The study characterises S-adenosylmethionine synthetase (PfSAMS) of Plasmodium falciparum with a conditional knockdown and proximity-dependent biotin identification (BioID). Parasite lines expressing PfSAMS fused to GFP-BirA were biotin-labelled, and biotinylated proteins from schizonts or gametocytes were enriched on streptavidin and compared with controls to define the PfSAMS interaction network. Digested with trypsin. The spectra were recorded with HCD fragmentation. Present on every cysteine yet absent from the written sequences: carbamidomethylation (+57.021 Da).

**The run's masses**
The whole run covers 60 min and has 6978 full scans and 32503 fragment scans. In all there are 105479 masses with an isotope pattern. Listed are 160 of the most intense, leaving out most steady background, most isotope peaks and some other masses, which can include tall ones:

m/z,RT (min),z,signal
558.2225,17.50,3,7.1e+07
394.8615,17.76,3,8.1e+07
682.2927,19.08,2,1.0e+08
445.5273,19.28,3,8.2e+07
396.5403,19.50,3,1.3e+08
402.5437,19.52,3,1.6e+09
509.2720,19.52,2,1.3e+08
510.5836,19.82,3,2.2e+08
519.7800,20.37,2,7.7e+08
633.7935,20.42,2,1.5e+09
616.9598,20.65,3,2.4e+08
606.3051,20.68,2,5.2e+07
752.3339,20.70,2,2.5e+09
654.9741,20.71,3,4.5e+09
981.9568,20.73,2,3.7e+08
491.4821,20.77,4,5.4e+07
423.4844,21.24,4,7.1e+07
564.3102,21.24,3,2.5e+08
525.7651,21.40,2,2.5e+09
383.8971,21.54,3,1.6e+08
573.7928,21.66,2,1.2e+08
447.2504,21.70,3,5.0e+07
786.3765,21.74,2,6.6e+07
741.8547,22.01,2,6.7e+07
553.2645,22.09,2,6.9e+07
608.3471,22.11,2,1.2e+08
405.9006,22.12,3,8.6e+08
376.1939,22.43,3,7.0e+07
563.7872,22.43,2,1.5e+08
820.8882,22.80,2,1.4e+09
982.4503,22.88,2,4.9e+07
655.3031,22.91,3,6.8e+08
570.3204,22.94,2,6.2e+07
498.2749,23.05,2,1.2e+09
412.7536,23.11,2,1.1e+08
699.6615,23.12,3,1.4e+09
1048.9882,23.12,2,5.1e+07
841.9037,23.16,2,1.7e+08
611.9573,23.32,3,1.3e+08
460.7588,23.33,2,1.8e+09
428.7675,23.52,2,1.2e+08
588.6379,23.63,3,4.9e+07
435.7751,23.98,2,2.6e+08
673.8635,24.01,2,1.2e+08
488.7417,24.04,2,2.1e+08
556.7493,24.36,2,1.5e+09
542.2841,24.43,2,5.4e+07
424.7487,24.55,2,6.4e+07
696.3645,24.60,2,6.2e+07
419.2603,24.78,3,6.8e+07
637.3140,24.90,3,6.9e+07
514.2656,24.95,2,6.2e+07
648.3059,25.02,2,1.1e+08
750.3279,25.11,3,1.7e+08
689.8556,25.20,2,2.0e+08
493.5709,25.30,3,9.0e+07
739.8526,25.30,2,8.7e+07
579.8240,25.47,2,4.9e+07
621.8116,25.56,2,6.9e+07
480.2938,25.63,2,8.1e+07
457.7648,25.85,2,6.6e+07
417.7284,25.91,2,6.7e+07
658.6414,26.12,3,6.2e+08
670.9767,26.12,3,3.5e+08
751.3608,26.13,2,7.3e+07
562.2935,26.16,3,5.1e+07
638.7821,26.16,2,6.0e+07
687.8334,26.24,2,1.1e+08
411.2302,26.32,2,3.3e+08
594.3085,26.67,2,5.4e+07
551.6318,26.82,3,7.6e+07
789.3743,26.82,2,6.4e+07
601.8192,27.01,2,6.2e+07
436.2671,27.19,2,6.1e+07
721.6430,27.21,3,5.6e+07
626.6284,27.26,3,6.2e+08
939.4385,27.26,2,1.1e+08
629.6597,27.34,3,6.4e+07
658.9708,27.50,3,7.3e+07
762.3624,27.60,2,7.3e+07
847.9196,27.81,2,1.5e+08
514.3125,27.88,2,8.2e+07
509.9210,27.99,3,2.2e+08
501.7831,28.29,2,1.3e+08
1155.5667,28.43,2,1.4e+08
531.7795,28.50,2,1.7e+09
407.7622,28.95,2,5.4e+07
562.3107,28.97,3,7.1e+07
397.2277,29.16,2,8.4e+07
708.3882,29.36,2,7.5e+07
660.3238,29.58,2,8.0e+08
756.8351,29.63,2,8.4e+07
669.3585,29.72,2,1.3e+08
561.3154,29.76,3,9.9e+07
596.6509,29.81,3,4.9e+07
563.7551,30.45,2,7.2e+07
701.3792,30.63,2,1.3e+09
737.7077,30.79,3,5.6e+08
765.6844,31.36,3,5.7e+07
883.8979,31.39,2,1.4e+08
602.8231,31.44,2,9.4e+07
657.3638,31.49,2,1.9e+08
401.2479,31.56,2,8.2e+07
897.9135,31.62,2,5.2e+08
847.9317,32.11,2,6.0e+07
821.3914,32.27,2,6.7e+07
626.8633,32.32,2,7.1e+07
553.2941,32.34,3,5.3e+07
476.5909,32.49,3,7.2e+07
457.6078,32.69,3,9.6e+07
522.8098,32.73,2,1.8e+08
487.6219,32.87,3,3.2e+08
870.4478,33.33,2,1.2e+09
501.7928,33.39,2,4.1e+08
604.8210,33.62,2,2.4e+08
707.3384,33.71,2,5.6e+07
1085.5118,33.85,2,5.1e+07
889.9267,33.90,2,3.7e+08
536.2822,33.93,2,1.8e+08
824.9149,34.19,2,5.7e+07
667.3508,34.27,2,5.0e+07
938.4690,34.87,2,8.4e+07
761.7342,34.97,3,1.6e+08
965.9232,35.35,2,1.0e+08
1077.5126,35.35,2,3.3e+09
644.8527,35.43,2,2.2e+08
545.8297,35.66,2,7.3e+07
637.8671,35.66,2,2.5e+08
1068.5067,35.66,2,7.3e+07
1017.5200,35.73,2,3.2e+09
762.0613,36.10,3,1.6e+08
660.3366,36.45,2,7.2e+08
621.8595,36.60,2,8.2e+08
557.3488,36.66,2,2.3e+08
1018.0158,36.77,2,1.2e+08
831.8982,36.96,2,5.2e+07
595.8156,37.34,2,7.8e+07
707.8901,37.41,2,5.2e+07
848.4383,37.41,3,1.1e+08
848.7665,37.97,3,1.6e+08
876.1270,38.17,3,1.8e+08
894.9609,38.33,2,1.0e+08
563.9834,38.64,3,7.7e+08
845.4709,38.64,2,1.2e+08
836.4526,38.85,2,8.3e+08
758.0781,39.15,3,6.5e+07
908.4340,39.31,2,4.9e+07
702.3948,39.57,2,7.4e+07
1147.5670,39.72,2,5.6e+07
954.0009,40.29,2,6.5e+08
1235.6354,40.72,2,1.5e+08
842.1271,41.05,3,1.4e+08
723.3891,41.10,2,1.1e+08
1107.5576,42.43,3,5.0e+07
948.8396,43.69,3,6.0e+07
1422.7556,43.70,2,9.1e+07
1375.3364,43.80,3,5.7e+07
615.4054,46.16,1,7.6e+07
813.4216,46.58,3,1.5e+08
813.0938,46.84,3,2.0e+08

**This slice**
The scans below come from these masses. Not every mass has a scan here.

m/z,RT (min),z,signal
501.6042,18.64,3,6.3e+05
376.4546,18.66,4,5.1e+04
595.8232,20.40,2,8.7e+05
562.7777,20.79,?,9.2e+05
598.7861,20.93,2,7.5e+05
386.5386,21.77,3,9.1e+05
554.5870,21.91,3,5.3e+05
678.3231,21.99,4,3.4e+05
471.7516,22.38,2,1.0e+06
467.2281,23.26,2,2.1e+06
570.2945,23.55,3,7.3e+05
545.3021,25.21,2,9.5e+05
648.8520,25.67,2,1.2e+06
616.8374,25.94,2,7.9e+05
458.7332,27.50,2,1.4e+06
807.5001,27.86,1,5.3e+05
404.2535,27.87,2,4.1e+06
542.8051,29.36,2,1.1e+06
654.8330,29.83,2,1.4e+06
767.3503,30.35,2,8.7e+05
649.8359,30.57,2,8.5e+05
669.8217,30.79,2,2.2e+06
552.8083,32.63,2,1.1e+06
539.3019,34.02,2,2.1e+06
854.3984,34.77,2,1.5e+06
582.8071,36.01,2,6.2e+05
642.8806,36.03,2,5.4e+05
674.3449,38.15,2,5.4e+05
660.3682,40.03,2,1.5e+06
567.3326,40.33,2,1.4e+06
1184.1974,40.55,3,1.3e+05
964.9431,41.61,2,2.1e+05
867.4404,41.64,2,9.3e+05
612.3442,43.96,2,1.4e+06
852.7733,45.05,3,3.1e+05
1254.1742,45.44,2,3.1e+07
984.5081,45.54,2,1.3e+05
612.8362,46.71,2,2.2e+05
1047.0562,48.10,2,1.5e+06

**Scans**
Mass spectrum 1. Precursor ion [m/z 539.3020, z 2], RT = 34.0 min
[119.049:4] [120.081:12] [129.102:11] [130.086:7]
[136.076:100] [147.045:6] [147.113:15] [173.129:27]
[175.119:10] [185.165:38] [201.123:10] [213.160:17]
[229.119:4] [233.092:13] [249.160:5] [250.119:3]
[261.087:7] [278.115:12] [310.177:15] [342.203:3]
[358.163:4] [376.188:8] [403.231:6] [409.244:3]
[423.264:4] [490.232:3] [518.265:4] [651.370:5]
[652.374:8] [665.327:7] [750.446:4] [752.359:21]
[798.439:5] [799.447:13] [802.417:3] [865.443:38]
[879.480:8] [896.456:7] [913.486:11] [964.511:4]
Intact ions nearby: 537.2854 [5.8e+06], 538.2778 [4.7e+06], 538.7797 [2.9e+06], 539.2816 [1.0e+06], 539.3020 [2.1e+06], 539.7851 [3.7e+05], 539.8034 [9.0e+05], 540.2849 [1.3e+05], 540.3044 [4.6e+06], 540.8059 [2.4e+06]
Suggested sequence: IVLSFDIDR [very strong]
Matched peaks:
m/z 120.081: imm. F
m/z 175.119: y1
m/z 185.165: a2
m/z 213.160: b2
m/z 376.188: internal FDI
m/z 403.231: y3
m/z 665.327: y5
m/z 752.359: y6
m/z 865.443: y7
m/z 964.511: y8

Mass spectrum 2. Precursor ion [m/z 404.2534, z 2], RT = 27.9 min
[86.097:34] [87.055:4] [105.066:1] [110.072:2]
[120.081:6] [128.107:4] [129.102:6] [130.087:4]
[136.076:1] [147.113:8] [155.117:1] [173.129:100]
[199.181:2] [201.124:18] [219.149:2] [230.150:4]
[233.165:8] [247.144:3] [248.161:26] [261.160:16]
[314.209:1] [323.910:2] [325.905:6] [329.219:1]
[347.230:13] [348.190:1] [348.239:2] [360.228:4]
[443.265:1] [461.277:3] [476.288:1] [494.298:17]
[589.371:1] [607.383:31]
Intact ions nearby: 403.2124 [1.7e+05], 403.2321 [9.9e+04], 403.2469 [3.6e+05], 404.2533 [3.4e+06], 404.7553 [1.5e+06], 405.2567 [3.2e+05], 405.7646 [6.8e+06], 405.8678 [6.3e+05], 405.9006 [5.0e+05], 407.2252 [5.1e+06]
Suggested sequence: SIIFVTK [very strong]
Matched peaks:
m/z 86.097: imm. L/I
m/z 120.081: imm. F
m/z 129.102: y1-H2O
m/z 130.087: y1-NH3
m/z 147.113: y1
m/z 173.129: a2
m/z 201.124: b2
m/z 219.149: internal FV-CO
m/z 230.150: y2-H2O
m/z 233.165: internal IF-CO
m/z 247.144: internal FV
m/z 248.161: y2
m/z 261.160: internal IF
m/z 314.209: b3
m/z 329.219: y3-H2O
m/z 347.230: y3
m/z 348.190: internal FVT
m/z 360.228: internal IFV
m/z 443.265: b4-H2O
m/z 461.277: b4
m/z 476.288: y4-H2O
m/z 494.298: y4
m/z 589.371: y5-H2O
m/z 607.383: y5

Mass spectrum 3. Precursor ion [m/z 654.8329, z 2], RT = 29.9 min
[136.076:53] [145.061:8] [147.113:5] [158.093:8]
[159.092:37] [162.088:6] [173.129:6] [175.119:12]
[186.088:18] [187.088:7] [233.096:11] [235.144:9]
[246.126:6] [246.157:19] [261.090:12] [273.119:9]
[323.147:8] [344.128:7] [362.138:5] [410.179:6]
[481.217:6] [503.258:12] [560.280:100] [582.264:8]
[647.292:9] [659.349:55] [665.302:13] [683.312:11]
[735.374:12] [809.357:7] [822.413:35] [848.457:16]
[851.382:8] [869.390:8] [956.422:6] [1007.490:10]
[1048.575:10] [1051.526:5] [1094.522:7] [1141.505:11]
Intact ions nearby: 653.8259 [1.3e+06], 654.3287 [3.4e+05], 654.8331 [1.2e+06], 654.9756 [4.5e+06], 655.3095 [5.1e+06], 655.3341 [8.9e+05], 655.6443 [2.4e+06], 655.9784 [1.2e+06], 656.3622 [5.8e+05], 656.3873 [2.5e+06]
Suggested sequence: METVICVESIK [strong]
Matched peaks:
m/z 147.113: y1
m/z 233.096: a2
m/z 261.090: b2
m/z 344.128: b3-H2O
m/z 362.138: b3
m/z 735.374: y6
m/z 848.457: y7
m/z 1048.575: y9

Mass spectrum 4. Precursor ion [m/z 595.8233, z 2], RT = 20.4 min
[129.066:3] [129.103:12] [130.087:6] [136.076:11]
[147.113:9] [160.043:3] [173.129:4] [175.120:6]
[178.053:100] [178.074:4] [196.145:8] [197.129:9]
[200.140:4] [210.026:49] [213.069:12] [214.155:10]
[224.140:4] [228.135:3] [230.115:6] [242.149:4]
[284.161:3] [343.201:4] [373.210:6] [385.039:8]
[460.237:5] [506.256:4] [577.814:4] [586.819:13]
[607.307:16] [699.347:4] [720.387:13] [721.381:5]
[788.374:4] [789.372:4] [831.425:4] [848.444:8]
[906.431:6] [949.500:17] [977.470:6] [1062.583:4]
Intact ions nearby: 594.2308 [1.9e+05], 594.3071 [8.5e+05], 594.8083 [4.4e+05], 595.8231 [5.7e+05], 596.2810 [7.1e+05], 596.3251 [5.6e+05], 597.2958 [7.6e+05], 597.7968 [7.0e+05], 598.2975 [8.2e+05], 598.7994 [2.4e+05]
Suggested sequence: QLTQLTTTER [very strong]
Matched peaks:
m/z 175.120: y1
m/z 214.155: a2
m/z 224.140: b2-H2O
m/z 242.149: b2
m/z 343.201: b3
m/z 506.256: y4
m/z 586.819: parent-H2O²⁺
m/z 607.307: y5
m/z 720.387: y6
m/z 831.425: y7-NH3
m/z 848.444: y7
m/z 949.500: y8
m/z 1062.583: y9

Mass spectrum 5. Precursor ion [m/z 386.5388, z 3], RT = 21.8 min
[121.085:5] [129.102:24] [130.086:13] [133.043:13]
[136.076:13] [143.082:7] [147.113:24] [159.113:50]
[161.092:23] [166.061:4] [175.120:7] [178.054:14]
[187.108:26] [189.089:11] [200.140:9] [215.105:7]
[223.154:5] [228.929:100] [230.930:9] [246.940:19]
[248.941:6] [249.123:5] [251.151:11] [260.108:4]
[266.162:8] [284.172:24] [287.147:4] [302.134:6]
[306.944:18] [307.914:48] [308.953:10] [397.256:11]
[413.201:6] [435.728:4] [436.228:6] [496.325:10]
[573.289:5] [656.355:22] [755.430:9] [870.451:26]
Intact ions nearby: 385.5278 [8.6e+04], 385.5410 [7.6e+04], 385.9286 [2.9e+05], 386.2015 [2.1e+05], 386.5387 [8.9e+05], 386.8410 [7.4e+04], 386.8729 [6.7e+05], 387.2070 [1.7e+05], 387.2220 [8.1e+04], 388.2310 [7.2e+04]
Suggested sequence: TSVDVCVLHK [very strong]
Matched peaks:
m/z 129.102: y1-H2O
m/z 130.086: y1-NH3
m/z 133.043: imm. C(cam)
m/z 147.113: y1
m/z 161.092: a2
m/z 189.089: b2
m/z 266.162: y2-H2O
m/z 284.172: y2
m/z 302.134: internal SVD
m/z 397.256: y3
m/z 435.728: y7²⁺
m/z 496.325: y4
m/z 656.355: y5
m/z 755.430: y6
m/z 870.451: y7

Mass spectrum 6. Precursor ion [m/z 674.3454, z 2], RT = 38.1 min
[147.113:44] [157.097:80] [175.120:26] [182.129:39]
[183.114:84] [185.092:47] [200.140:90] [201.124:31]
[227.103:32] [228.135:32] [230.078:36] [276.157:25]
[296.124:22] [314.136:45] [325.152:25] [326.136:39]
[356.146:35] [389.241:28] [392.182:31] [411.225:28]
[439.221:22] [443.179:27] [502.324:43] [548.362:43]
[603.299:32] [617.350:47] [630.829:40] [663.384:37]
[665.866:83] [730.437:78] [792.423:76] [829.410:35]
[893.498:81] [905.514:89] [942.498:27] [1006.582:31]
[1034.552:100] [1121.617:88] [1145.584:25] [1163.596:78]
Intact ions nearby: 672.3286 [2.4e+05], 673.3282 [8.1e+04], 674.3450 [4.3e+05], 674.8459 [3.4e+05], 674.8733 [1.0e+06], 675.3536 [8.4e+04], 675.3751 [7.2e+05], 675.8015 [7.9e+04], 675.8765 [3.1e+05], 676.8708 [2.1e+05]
Suggested sequence: SPEELEDLFLR [very strong]
Matched peaks:
m/z 157.097: a2
m/z 175.120: y1
m/z 185.092: b2
m/z 296.124: b3-H2O
m/z 314.136: b3
m/z 356.146: internal PEE
m/z 443.179: b4
m/z 548.362: y4
m/z 630.829: y10²⁺
m/z 663.384: y5
m/z 792.423: y6
m/z 905.514: y7
m/z 1034.552: y8
m/z 1145.584: y9-H2O
m/z 1163.596: y9
Looks chimeric with: QVDLYIDLLEK (2+, m/z 674.87): y1 147.113, b2 228.135, y2 276.157, y3 389.241, y4 502.324, y5 617.350, y6 730.437, y7 893.498, y8 1006.582, y9 1121.617

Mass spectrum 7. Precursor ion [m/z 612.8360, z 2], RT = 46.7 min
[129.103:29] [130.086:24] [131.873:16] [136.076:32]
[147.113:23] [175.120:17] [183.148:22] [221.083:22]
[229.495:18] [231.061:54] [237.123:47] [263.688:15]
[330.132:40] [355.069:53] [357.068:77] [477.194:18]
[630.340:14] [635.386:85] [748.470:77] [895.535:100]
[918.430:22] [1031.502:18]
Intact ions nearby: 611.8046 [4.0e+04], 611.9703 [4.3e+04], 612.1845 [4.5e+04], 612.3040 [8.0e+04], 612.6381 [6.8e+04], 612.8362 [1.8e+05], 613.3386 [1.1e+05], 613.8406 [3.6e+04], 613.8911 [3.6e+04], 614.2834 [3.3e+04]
Suggested sequence: N[Deamidated]DVFIFSILR [very strong]
Matched peaks:
m/z 175.120: y1
m/z 231.061: b2
m/z 330.132: b3
m/z 477.194: b4
m/z 635.386: y5
m/z 748.470: y6
m/z 895.535: y7

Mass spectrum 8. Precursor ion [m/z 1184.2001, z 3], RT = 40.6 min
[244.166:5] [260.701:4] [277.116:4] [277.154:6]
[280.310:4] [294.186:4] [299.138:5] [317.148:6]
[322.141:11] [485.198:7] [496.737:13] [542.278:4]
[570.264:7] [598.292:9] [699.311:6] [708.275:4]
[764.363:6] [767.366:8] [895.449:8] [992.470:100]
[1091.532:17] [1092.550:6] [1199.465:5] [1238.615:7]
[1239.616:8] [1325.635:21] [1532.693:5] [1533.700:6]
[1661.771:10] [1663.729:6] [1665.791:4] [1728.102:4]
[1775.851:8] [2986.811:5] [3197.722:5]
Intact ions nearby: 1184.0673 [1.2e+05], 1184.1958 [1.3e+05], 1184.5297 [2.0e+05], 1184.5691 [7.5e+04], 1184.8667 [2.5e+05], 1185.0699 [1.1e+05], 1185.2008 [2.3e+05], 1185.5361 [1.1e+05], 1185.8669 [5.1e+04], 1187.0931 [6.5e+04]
Suggested sequence: SAYYLTTICDMSFENNSDISFVPQSQEEFK [strong]
Matched peaks:
m/z 277.154: y2-NH3
m/z 294.186: y2
m/z 322.141: b3
m/z 485.198: b4
m/z 496.737: y8²⁺
m/z 598.292: b5
m/z 767.366: y6
m/z 895.449: b8-H2O
m/z 992.470: y8
m/z 1091.532: y9
m/z 1238.615: y10
m/z 1239.616: y10 isotope
m/z 1325.635: y11
m/z 1533.700: y26²⁺

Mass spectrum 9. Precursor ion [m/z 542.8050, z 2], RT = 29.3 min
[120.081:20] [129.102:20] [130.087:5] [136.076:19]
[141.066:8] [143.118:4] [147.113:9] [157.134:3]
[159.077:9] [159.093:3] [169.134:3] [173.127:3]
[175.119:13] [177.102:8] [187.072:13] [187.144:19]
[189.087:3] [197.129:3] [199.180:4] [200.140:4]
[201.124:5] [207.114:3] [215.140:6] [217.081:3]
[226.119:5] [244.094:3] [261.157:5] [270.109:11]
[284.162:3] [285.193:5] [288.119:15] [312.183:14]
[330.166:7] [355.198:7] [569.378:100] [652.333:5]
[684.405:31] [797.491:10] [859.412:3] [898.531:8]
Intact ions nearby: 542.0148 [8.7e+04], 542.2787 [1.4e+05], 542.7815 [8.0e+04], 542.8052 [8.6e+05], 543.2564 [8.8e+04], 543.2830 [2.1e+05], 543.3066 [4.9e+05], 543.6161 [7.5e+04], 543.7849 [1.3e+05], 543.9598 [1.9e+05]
Suggested sequence: ADTLDPALLR [very strong]
Matched peaks:
m/z 159.077: a2
m/z 175.119: y1
m/z 187.072: b2
m/z 187.144: internal TL-CO
m/z 189.087: internal DT-CO
m/z 197.129: internal TL-H2O
m/z 215.140: internal TL
m/z 217.081: internal DT
m/z 270.109: b3-H2O
m/z 285.193: y5²⁺
m/z 288.119: b3
m/z 330.166: internal DTL
m/z 569.378: y5
m/z 684.405: y6
m/z 797.491: y7
m/z 898.531: y8

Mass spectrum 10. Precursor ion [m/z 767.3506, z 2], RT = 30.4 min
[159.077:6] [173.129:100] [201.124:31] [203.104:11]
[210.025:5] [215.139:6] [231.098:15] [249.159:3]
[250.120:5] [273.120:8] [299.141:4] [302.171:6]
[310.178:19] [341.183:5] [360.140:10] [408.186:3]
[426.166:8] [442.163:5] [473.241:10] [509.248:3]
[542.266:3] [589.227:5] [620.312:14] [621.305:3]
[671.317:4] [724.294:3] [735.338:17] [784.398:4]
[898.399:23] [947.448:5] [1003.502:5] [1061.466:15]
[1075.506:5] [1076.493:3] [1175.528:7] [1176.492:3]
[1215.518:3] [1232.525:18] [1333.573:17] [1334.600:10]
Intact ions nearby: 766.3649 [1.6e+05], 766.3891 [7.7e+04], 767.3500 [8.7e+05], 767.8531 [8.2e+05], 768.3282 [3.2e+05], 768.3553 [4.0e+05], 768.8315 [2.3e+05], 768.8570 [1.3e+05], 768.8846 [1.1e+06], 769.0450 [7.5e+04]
Suggested sequence: SLTGNYYDFYYK [very strong]
Matched peaks:
m/z 159.077: internal TG
m/z 173.129: a2
m/z 201.124: b2
m/z 215.139: internal LT
m/z 273.120: internal TGN
m/z 302.171: b3
m/z 310.178: y2
m/z 341.183: b4-H2O
m/z 426.166: internal YDF
m/z 442.163: internal YYD
m/z 473.241: b5
m/z 620.312: y4
m/z 735.338: y5
m/z 898.399: y6
m/z 1061.466: b9
m/z 1175.528: y8
m/z 1215.518: y9-NH3
m/z 1232.525: y9
m/z 1333.573: y10

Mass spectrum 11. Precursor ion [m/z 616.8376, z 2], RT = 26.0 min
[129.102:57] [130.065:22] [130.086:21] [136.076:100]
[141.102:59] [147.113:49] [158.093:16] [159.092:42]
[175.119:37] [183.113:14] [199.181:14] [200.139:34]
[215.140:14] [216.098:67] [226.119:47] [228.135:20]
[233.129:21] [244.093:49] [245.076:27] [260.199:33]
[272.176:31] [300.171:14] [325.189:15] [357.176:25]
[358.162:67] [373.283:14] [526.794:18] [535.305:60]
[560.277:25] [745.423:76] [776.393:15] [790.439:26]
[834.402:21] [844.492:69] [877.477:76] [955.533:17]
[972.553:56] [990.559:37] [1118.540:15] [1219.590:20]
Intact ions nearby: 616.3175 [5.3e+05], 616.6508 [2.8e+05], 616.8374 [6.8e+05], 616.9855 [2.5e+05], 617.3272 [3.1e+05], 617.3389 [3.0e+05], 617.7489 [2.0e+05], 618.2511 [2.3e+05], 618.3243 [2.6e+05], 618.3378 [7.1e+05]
Suggested sequence: YPQVSQEIIR [very strong]
Matched peaks:
m/z 136.076: imm. Y
m/z 158.093: y1-NH3
m/z 175.119: y1
m/z 233.129: a2
m/z 325.189: internal PQV
m/z 526.794: y9-NH3²⁺
m/z 535.305: y9²⁺
m/z 745.423: y6
m/z 844.492: y7
m/z 972.553: y8

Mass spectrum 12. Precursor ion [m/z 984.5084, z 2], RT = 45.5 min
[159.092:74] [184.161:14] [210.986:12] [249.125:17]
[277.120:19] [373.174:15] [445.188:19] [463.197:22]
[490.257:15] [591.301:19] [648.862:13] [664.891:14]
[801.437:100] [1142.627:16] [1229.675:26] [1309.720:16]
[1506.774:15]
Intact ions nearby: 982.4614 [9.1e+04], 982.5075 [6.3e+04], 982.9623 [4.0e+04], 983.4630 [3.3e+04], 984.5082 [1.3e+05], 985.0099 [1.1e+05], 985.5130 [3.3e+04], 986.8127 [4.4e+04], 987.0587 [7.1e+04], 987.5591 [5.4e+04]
Suggested sequence: EFWLYSELVPLTVEDK [strong]
Matched peaks:
m/z 159.092: imm. W
m/z 249.125: a2
m/z 277.120: b2
m/z 373.174: y3-H2O
m/z 445.188: b3-H2O
m/z 463.197: b3
m/z 490.257: y4
m/z 591.301: y5
m/z 801.437: y7
m/z 1142.627: y10
m/z 1229.675: y11

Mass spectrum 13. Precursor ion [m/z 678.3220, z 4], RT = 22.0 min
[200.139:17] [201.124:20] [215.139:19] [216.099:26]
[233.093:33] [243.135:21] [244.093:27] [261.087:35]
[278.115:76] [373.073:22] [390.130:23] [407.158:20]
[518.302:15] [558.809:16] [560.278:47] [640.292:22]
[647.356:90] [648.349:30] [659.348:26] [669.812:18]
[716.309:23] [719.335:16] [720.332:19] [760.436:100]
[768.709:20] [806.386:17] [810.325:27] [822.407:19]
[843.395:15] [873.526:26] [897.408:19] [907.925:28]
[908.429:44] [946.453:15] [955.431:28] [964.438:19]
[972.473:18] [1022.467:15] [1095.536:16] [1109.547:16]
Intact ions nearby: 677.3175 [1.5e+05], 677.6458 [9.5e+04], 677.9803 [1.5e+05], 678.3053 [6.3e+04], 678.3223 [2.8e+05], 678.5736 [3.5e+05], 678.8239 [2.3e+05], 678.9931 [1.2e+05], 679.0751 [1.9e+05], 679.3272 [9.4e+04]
Suggested sequence: YNEPTYKPNNDEENEIIENTKR [strong]
Matched peaks:
m/z 215.139: internal EI-CO
m/z 216.099: internal NT
m/z 243.135: internal EI
m/z 244.093: internal NE
m/z 261.087: b2-NH3
m/z 278.115: b2
m/z 390.130: b3-NH3
m/z 407.158: b3
m/z 518.302: y4
m/z 558.809: y9²⁺
m/z 647.356: y5
m/z 760.436: y6
m/z 768.709: y19³⁺
m/z 873.526: y7
m/z 907.925: y15²⁺
m/z 908.429: y15²⁺ isotope
m/z 1095.536: y18-NH3²⁺

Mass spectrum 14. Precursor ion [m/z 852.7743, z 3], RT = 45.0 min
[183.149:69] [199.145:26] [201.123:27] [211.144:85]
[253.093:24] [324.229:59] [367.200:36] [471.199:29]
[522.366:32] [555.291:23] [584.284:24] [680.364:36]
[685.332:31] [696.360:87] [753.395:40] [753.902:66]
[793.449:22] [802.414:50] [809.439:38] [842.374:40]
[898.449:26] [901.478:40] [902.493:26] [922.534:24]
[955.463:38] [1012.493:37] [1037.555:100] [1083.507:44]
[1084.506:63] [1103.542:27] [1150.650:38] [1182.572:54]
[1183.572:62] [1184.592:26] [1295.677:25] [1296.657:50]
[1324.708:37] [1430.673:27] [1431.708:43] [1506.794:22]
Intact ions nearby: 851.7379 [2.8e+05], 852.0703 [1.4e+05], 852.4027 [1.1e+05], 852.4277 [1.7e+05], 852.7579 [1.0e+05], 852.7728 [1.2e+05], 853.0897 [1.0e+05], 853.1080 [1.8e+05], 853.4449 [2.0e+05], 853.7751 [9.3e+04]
Suggested sequence: LKENMSVVMAESSIDLLSELGYK [strong]
Matched peaks:
m/z 367.200: y3
m/z 685.332: b6-H2O
m/z 696.360: y6
m/z 753.902: y14-H2O²⁺
m/z 802.414: b7
m/z 809.439: y7
m/z 901.478: b8
m/z 922.534: y8
m/z 1037.555: y9
m/z 1103.542: b10
m/z 1150.650: y10
m/z 1324.708: y12
m/z 1506.794: y14-H2O

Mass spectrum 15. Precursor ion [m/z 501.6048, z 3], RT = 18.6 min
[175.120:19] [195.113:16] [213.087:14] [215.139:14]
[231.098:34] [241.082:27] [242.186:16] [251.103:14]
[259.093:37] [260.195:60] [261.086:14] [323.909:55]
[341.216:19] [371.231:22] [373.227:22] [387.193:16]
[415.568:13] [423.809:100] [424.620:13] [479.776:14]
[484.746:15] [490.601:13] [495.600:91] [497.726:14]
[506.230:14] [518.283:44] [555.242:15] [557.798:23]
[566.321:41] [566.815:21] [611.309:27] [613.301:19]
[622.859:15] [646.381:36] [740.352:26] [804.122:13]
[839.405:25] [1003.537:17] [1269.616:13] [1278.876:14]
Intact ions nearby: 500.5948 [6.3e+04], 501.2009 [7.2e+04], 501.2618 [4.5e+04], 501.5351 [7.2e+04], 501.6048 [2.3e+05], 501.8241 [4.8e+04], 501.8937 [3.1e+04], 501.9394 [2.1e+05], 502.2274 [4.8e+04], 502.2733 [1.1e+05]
Suggested sequence: EEIKEEVKEEIK [very strong]
Matched peaks:
m/z 231.098: a2
m/z 241.082: b2-H2O
m/z 242.186: y2-H2O
m/z 259.093: b2
m/z 260.195: y2
m/z 371.231: y3-H2O
m/z 373.227: y6²⁺
m/z 484.746: b8-NH3²⁺
m/z 495.600: parent-H2O³⁺
m/z 518.283: y4
m/z 557.798: y9-NH3²⁺
m/z 566.321: y9²⁺
m/z 611.309: b5-H2O
m/z 613.301: b10-H2O²⁺
m/z 622.859: y10²⁺
m/z 646.381: y5
m/z 740.352: b6-H2O
m/z 839.405: b7-H2O
m/z 1003.537: y8

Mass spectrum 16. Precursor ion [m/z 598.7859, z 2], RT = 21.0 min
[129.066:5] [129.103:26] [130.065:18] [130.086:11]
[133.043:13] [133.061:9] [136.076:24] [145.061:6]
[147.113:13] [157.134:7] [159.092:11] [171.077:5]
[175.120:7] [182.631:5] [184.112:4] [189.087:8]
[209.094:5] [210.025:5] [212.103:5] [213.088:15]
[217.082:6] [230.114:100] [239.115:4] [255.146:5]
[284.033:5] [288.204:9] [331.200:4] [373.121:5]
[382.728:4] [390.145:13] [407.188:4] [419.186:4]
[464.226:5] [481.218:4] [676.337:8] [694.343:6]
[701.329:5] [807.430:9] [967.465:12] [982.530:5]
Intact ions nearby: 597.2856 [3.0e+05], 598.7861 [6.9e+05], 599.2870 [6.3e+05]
Suggested sequence: KEFTSTICPN [strong]
Matched peaks:
m/z 133.043: imm. C(cam)
m/z 133.061: y1
m/z 171.077: internal TS-H2O
m/z 189.087: internal TS
m/z 212.103: y2-H2O
m/z 213.088: y2-NH3
m/z 230.114: y2
m/z 373.121: y3-NH3
m/z 390.145: y3
m/z 676.337: b6-H2O
m/z 694.343: b6
m/z 807.430: b7
m/z 967.465: b8

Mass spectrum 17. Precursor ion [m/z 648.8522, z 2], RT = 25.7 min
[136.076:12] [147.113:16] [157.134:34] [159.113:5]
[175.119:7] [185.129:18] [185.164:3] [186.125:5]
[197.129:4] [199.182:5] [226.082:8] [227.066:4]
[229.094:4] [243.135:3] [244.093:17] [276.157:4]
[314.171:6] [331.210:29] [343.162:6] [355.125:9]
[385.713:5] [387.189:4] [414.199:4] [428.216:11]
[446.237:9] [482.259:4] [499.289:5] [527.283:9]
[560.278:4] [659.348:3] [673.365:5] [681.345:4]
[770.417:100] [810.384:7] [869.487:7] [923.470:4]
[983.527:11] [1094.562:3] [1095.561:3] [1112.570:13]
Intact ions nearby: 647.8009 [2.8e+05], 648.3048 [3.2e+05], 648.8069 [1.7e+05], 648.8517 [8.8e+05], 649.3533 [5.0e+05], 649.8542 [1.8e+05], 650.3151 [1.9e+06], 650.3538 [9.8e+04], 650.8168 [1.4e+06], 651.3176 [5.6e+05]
Suggested sequence: AIENVPNLN[Deamidated]GVR [very strong]
Matched peaks:
m/z 157.134: a2
m/z 175.119: y1
m/z 185.129: b2
m/z 197.129: internal VP
m/z 226.082: internal EN-H2O
m/z 243.135: internal IE
m/z 244.093: internal EN
m/z 314.171: b3
m/z 331.210: y3
m/z 343.162: internal ENV
m/z 385.713: y7²⁺
m/z 428.216: b4
m/z 446.237: y4
m/z 499.289: a5
m/z 527.283: b5
m/z 673.365: y6
m/z 770.417: y7
m/z 869.487: y8
m/z 983.527: y9
m/z 1094.562: y10-H2O
m/z 1095.561: y10-H2O isotope
m/z 1112.570: y10

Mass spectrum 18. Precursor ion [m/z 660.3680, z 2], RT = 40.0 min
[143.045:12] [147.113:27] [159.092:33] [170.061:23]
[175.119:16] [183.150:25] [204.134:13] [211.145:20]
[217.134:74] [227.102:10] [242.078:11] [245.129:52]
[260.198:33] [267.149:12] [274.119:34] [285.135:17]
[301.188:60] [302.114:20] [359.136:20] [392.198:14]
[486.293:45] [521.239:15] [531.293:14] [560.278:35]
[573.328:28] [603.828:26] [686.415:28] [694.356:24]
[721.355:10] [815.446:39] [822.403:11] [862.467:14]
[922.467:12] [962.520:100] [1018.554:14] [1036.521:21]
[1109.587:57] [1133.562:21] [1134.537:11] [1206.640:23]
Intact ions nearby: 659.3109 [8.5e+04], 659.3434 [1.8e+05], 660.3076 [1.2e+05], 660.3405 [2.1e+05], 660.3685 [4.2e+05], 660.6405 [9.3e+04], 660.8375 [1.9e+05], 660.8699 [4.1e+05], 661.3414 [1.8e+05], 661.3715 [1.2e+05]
Suggested sequence: IPFFELSPELK [very strong]
Matched peaks:
m/z 147.113: y1
m/z 183.150: a2
m/z 211.145: b2
m/z 217.134: internal PF-CO
m/z 227.102: internal PE
m/z 245.129: internal PF
m/z 260.198: y2
m/z 392.198: internal PFF
m/z 486.293: y4
m/z 521.239: internal PFFE
m/z 573.328: y5
m/z 603.828: y10²⁺
m/z 686.415: y6
m/z 721.355: internal PFFELS
m/z 815.446: y7
m/z 962.520: y8
m/z 1109.587: y9
m/z 1206.640: y10
Looks chimeric with: DWGVDVFTVPGK (2+, m/z 660.34): y2 204.134, y3 301.188, b2 302.114, b3 359.136, y8 862.467, y10 1018.554

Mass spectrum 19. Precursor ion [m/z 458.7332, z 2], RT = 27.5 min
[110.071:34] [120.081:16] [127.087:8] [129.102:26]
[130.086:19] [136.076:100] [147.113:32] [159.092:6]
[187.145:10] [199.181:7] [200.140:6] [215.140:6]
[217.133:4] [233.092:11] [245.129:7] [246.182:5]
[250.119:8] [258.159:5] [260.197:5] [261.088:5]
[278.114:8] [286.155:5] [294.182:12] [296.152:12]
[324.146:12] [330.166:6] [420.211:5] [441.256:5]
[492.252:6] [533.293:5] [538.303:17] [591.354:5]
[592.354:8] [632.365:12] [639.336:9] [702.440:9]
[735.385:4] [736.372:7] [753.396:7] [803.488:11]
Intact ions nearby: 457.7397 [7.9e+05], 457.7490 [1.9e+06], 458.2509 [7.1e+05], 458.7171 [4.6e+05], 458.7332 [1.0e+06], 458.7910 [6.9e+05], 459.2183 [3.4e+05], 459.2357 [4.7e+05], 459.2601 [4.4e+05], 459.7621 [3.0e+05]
Suggested sequence: YNTPFFK [very strong]
Matched peaks:
m/z 120.081: imm. F
m/z 129.102: y1-H2O
m/z 130.086: y1-NH3
m/z 136.076: imm. Y
m/z 147.113: y1
m/z 217.133: internal PF-CO
m/z 245.129: internal PF
m/z 250.119: a2
m/z 261.088: b2-NH3
m/z 278.114: b2
m/z 294.182: y2
m/z 538.303: y4
m/z 735.385: y6-H2O
m/z 736.372: y6-NH3
m/z 753.396: y6

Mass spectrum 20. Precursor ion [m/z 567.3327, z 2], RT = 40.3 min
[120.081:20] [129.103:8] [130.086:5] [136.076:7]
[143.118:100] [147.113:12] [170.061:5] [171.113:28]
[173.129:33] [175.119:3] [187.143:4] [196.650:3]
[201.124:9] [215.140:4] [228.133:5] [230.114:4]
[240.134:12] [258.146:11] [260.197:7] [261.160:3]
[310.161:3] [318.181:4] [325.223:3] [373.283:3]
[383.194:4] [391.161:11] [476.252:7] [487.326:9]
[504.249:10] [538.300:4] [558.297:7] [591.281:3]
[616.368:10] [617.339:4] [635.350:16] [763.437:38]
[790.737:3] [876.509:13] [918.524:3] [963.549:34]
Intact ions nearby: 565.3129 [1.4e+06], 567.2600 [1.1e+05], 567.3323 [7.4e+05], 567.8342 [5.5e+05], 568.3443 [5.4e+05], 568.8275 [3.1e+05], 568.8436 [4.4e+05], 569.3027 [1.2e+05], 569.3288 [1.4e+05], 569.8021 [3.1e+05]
Suggested sequence: GISLFENILK [very strong]
Matched peaks:
m/z 120.081: imm. F
m/z 129.103: y1-H2O
m/z 130.086: y1-NH3
m/z 143.118: a2
m/z 147.113: y1
m/z 171.113: b2
m/z 173.129: internal IS-CO
m/z 201.124: internal IS
m/z 228.133: internal NI
m/z 240.134: b3-H2O
m/z 258.146: b3
m/z 260.197: y2
m/z 261.160: internal LF
m/z 373.283: y3
m/z 391.161: internal FEN
m/z 487.326: y4
m/z 504.249: internal LFEN
m/z 616.368: y5
m/z 763.437: y6
m/z 963.549: y8

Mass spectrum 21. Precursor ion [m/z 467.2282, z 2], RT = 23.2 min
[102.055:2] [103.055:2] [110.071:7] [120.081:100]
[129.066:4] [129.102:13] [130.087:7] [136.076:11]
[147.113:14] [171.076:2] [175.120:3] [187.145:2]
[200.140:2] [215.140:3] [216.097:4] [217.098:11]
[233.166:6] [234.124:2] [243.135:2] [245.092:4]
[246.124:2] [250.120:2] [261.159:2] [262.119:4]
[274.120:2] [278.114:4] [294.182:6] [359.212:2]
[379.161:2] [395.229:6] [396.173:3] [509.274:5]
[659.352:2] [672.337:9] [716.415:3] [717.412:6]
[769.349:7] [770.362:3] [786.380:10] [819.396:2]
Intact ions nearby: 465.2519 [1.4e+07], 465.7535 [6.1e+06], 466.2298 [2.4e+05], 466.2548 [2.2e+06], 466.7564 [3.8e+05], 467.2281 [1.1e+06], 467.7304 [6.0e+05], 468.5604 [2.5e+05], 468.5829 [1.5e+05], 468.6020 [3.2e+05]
Suggested sequence: FNYNTFK [very strong]
Matched peaks:
m/z 120.081: imm. F
m/z 129.102: y1-H2O
m/z 130.087: y1-NH3
m/z 136.076: imm. Y
m/z 147.113: y1
m/z 216.097: internal NT
m/z 234.124: a2
m/z 245.092: b2-NH3
m/z 250.120: internal NY-CO
m/z 262.119: b2
m/z 278.114: internal NY
m/z 294.182: y2
m/z 379.161: internal YNT
m/z 395.229: y3
m/z 509.274: y4
m/z 672.337: y5
m/z 769.349: y6-NH3
m/z 786.380: y6

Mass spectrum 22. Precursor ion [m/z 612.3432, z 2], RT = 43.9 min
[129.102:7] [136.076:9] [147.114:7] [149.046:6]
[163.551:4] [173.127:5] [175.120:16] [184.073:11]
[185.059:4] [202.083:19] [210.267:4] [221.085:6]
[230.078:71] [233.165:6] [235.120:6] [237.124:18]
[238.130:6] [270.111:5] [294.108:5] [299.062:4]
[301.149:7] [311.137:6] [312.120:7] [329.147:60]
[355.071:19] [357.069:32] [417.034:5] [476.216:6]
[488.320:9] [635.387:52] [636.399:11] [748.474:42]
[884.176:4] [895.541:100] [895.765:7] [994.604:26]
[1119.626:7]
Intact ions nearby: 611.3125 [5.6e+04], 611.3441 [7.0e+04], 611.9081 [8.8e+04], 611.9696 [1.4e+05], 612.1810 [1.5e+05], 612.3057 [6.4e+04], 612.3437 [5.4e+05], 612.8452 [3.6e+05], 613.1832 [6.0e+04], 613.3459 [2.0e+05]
Relative to scan 7, this peptide measures about 0.99 Da lighter. Recurring here: scan 7's y1, y5, y6 and y7. Shifted by that mass: scan 7's b2 to 230.078, b3 to 329.147, b4 to 476.216.
Suggested sequence: NDVFIFSILR [very strong]
Matched peaks:
m/z 175.120: y1
m/z 202.083: a2
m/z 230.078: b2
m/z 301.149: a3
m/z 311.137: b3-H2O
m/z 312.120: b3-NH3
m/z 329.147: b3
m/z 476.216: b4
m/z 488.320: y4
m/z 635.387: y5
m/z 748.474: y6
m/z 895.541: y7
m/z 994.604: y8

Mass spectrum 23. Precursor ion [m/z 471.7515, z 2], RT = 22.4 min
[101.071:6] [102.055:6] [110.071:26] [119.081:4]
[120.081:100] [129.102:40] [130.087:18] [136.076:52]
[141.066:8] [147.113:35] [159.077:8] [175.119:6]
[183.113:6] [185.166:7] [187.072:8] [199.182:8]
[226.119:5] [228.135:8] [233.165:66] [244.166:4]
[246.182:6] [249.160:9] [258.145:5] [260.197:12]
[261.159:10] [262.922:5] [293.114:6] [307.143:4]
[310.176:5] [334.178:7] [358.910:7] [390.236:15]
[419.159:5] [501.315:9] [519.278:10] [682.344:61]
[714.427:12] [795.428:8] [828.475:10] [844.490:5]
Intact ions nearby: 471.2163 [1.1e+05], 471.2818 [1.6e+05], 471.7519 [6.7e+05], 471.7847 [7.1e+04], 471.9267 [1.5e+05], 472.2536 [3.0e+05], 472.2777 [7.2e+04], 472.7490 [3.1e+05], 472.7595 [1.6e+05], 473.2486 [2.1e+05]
Suggested sequence: FIYEGSVK [very strong]
Matched peaks:
m/z 102.055: imm. E
m/z 120.081: imm. F
m/z 129.102: y1-H2O
m/z 130.087: y1-NH3
m/z 136.076: imm. Y
m/z 147.113: y1
m/z 159.077: internal EG-CO
m/z 187.072: internal EG
m/z 233.165: a2
m/z 246.182: y2
m/z 261.159: b2
m/z 293.114: internal YE
m/z 390.236: y4
m/z 519.278: y5
m/z 682.344: y6
m/z 795.428: y7

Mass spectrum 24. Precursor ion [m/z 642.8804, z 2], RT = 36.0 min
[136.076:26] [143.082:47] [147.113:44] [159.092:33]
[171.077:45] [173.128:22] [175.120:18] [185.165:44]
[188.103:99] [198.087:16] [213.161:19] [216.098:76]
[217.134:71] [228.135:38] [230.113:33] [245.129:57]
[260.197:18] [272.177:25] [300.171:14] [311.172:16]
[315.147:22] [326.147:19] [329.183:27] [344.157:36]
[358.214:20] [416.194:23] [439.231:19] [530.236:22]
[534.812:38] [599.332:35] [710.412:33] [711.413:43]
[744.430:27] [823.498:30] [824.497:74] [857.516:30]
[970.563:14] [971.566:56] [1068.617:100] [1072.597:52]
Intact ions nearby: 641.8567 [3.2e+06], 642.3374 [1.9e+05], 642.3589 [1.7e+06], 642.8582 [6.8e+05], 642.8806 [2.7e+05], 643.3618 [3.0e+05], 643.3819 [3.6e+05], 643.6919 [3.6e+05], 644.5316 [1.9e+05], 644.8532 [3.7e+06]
Suggested sequence: VLSQIDLDIIR [strong]
Matched peaks:
m/z 175.120: y1
m/z 185.165: a2
m/z 213.161: b2
m/z 744.430: y6
m/z 857.516: y7
m/z 1072.597: y9

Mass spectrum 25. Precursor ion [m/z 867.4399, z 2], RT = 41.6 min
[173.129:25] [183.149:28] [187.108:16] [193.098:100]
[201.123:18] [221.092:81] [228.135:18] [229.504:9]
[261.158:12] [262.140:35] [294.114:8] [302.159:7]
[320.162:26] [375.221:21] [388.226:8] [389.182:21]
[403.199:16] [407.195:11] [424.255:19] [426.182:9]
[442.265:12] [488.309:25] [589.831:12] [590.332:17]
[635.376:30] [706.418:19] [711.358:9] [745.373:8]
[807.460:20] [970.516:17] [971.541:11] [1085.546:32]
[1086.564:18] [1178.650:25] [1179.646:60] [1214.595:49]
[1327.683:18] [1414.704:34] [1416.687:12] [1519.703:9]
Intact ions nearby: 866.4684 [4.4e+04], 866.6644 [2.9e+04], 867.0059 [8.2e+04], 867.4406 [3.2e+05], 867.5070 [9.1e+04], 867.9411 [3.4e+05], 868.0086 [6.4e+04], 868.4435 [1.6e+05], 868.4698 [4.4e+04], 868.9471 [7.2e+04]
Suggested sequence: GYVSLEDYTAFLIDK [very strong]
Matched peaks:
m/z 173.129: internal SL-CO
m/z 187.108: internal VS
m/z 193.098: a2
m/z 201.123: internal SL
m/z 221.092: b2
m/z 261.158: internal FL
m/z 262.140: y2
m/z 320.162: b3
m/z 375.221: y3
m/z 389.182: b4-H2O
m/z 407.195: b4
m/z 488.309: y4
m/z 635.376: y5
m/z 706.418: y6
m/z 807.460: y7
m/z 970.516: y8
m/z 1085.546: y9
m/z 1214.595: y10
m/z 1327.683: y11
m/z 1414.704: y12

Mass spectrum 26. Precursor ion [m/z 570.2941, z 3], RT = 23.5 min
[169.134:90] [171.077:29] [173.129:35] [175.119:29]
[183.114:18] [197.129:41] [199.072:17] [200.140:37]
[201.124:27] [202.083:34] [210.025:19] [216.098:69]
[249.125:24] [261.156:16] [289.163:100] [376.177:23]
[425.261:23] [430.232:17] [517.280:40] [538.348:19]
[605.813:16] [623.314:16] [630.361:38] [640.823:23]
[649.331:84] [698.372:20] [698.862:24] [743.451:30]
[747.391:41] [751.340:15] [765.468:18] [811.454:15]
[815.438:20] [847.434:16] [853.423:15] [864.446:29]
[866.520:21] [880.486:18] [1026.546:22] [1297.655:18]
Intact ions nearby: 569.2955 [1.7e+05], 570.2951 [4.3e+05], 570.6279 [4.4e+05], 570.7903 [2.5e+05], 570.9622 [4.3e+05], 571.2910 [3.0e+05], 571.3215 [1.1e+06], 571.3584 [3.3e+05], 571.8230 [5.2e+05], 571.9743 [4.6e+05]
Suggested sequence: TNPVSSENHLILDNR [very strong]
Matched peaks:
m/z 169.134: internal PV-CO
m/z 175.119: y1
m/z 197.129: internal PV
m/z 199.072: b2-NH3
m/z 216.098: b2
m/z 289.163: y2
m/z 517.280: y4
m/z 605.813: y10²⁺
m/z 630.361: y5
m/z 640.823: y11-NH3²⁺
m/z 649.331: y11²⁺
m/z 698.862: y12²⁺
m/z 743.451: y6
m/z 747.391: y13²⁺
m/z 1297.655: y11

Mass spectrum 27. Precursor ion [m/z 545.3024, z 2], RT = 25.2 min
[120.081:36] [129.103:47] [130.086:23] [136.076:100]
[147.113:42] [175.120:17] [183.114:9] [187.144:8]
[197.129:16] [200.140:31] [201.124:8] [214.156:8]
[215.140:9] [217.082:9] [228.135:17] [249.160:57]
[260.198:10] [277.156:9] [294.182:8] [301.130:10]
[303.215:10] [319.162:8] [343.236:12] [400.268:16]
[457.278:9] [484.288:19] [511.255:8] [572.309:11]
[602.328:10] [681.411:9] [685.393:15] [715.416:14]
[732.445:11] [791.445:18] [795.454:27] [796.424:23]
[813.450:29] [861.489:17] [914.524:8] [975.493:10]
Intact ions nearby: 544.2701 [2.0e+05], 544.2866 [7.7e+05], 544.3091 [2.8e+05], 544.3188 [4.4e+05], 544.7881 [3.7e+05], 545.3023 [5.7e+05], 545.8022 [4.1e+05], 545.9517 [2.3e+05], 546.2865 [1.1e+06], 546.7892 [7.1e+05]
Suggested sequence: YIQIDNPVK [very strong]
Matched peaks:
m/z 129.103: y1-H2O
m/z 130.086: y1-NH3
m/z 136.076: imm. Y
m/z 147.113: y1
m/z 197.129: internal PV
m/z 249.160: a2
m/z 277.156: b2
m/z 343.236: y3
m/z 457.278: y4
m/z 572.309: y5
m/z 685.393: y6
m/z 796.424: y7-NH3
m/z 813.450: y7

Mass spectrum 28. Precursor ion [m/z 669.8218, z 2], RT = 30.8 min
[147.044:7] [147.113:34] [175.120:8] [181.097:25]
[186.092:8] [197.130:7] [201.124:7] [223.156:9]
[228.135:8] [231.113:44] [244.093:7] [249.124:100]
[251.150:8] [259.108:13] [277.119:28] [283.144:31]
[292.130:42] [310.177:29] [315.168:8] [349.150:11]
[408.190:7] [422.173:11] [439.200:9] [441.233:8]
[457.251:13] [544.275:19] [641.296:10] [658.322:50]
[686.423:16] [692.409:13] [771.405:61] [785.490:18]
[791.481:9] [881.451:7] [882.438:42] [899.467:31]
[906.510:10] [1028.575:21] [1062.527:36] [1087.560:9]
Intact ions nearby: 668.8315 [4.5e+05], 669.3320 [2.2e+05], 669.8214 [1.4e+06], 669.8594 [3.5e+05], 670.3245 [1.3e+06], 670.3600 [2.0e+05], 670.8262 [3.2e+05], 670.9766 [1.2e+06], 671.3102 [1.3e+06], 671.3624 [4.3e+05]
Suggested sequence: EFYQINSFYK [very strong]
Matched peaks:
m/z 147.113: y1
m/z 228.135: internal IN
m/z 249.124: a2
m/z 259.108: b2-H2O
m/z 277.119: b2
m/z 292.130: internal YQ
m/z 310.177: y2
m/z 315.168: internal INS
m/z 349.150: internal NSF
m/z 422.173: b3-H2O
m/z 439.200: internal FYQ
m/z 441.233: y7-H2O²⁺
m/z 457.251: y3
m/z 544.275: y4
m/z 641.296: y5-NH3
m/z 658.322: y5
m/z 771.405: y6
m/z 881.451: y7-H2O
m/z 882.438: y7-NH3
m/z 899.467: y7
m/z 1062.527: y8

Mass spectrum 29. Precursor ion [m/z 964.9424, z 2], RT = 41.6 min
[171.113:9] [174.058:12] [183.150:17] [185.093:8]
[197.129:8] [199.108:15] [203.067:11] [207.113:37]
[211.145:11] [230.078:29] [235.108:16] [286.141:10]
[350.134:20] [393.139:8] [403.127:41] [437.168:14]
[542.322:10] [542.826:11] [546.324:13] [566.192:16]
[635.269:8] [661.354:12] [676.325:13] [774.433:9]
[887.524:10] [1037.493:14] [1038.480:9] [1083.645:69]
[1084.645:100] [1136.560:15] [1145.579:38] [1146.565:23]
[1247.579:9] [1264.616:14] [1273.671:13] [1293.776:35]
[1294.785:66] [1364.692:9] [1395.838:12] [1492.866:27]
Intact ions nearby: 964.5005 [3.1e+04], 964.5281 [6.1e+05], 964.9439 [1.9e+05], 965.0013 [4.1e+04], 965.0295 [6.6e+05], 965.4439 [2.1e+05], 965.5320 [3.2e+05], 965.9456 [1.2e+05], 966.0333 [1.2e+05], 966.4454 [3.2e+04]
Suggested sequence: [Acetyl]-MNDYVQVDFVHNMFK [very strong]
Matched peaks:
m/z 174.058: b1
m/z 403.127: b3
m/z 566.192: b4
m/z 676.325: y5
m/z 1037.493: y8
m/z 1136.560: y9
m/z 1247.579: y10-NH3
m/z 1264.616: y10

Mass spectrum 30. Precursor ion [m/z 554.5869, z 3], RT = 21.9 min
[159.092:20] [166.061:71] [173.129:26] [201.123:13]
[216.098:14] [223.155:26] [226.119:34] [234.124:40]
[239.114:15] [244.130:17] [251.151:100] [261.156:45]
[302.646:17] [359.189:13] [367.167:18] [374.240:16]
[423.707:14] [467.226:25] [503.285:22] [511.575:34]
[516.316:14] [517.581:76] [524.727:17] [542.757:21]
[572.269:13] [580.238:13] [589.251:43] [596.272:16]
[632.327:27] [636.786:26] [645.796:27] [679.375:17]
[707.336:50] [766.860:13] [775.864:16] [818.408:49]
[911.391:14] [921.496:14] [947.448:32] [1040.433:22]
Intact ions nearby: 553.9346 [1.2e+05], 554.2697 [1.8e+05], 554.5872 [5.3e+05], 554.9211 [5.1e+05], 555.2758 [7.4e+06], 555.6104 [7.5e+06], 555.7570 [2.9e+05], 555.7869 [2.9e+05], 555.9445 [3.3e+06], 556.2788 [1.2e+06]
Suggested sequence: NEDSSNIHFDENIK [weak]
Matched peaks:
m/z 216.098: a2
m/z 374.240: y3
m/z 503.285: y4
m/z 580.238: b10²⁺

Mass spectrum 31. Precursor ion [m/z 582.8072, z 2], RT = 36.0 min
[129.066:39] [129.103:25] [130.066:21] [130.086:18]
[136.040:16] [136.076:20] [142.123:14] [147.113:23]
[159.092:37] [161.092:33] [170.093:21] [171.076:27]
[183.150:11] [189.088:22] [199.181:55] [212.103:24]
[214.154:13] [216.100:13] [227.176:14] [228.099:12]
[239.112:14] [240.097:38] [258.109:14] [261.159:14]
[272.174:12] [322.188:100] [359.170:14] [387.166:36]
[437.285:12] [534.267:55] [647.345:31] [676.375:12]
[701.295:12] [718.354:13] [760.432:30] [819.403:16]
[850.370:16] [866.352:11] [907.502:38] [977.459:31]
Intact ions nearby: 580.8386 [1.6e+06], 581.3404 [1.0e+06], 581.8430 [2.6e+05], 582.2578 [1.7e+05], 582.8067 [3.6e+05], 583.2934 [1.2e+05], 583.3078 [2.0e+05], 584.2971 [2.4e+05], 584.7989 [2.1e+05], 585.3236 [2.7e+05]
Suggested sequence: EQFLIPDFR [very strong]
Matched peaks:
m/z 240.097: b2-H2O
m/z 258.109: b2
m/z 322.188: y2
m/z 387.166: b3-H2O
m/z 534.267: y4
m/z 647.345: y5
m/z 760.432: y6
m/z 907.502: y7

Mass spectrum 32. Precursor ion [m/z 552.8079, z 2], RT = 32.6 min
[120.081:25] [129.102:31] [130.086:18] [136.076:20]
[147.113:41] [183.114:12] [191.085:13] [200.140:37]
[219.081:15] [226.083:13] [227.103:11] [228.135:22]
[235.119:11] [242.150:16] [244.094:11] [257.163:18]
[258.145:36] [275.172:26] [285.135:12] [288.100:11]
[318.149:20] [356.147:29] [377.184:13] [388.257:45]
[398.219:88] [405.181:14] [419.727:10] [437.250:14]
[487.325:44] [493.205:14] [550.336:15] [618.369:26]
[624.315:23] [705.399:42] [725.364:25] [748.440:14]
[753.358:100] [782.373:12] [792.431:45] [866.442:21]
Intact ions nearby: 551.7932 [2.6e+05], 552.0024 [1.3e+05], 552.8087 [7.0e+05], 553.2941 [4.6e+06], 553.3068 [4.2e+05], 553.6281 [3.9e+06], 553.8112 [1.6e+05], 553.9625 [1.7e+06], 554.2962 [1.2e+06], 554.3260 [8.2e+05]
Suggested sequence: ENININIFK [moderate]; or NINDIFIQK [very weak]
More than one sequence is compatible with the scan.
Matched peaks for the first candidate:
m/z 120.081: imm. F
m/z 129.102: y1-H2O
m/z 130.086: y1-NH3
m/z 147.113: y1
m/z 226.083: b2-H2O
m/z 244.094: b2
m/z 748.440: y6
Looks chimeric with: LFHPEEISSMVLQK (3+, m/z 553.29): y2 275.172, y3 388.257, b3 398.219, y4 487.325, y5 618.369, b5 624.315, y6 705.399, b6 753.358, y7 792.431, b7 866.442

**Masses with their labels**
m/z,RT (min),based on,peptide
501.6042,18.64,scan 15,EEIKEEVKEEIK
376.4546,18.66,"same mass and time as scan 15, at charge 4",EEIKEEVKEEIK
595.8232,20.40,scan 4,QLTQLTTTER
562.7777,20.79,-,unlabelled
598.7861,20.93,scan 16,KEFTSTICPN
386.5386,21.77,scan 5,TSVDVCVLHK
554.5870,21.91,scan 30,NEDSSNIHFDENIK (uncertain)
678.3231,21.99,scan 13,YNEPTYKPNNDEENEIIENTKR
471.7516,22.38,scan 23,FIYEGSVK
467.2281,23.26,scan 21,FNYNTFK
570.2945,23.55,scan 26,TNPVSSENHLILDNR
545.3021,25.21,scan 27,YIQIDNPVK
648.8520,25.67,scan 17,AIENVPNLN[Deamidated]GVR
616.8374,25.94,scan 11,YPQVSQEIIR
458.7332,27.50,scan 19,YNTPFFK
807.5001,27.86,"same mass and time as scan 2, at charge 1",SIIFVTK
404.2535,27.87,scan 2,SIIFVTK
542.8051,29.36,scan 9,ADTLDPALLR
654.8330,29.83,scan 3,METVICVESIK
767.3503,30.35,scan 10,SLTGNYYDFYYK
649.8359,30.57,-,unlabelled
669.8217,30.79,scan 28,EFYQINSFYK
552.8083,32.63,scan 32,ENININIFK (uncertain)
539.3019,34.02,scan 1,IVLSFDIDR
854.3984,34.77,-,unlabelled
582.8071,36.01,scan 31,EQFLIPDFR
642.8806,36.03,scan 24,VLSQIDLDIIR
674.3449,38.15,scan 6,SPEELEDLFLR
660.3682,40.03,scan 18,IPFFELSPELK
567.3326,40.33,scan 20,GISLFENILK
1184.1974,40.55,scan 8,SAYYLTTICDMSFENNSDISFVPQSQEEFK
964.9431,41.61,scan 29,[Acetyl]-MNDYVQVDFVHNMFK
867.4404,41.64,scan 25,GYVSLEDYTAFLIDK
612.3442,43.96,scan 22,NDVFIFSILR
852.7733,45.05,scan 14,LKENMSVVMAESSIDLLSELGYK
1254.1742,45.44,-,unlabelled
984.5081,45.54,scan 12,EFWLYSELVPLTVEDK
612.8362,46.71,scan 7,N[Deamidated]DVFIFSILR
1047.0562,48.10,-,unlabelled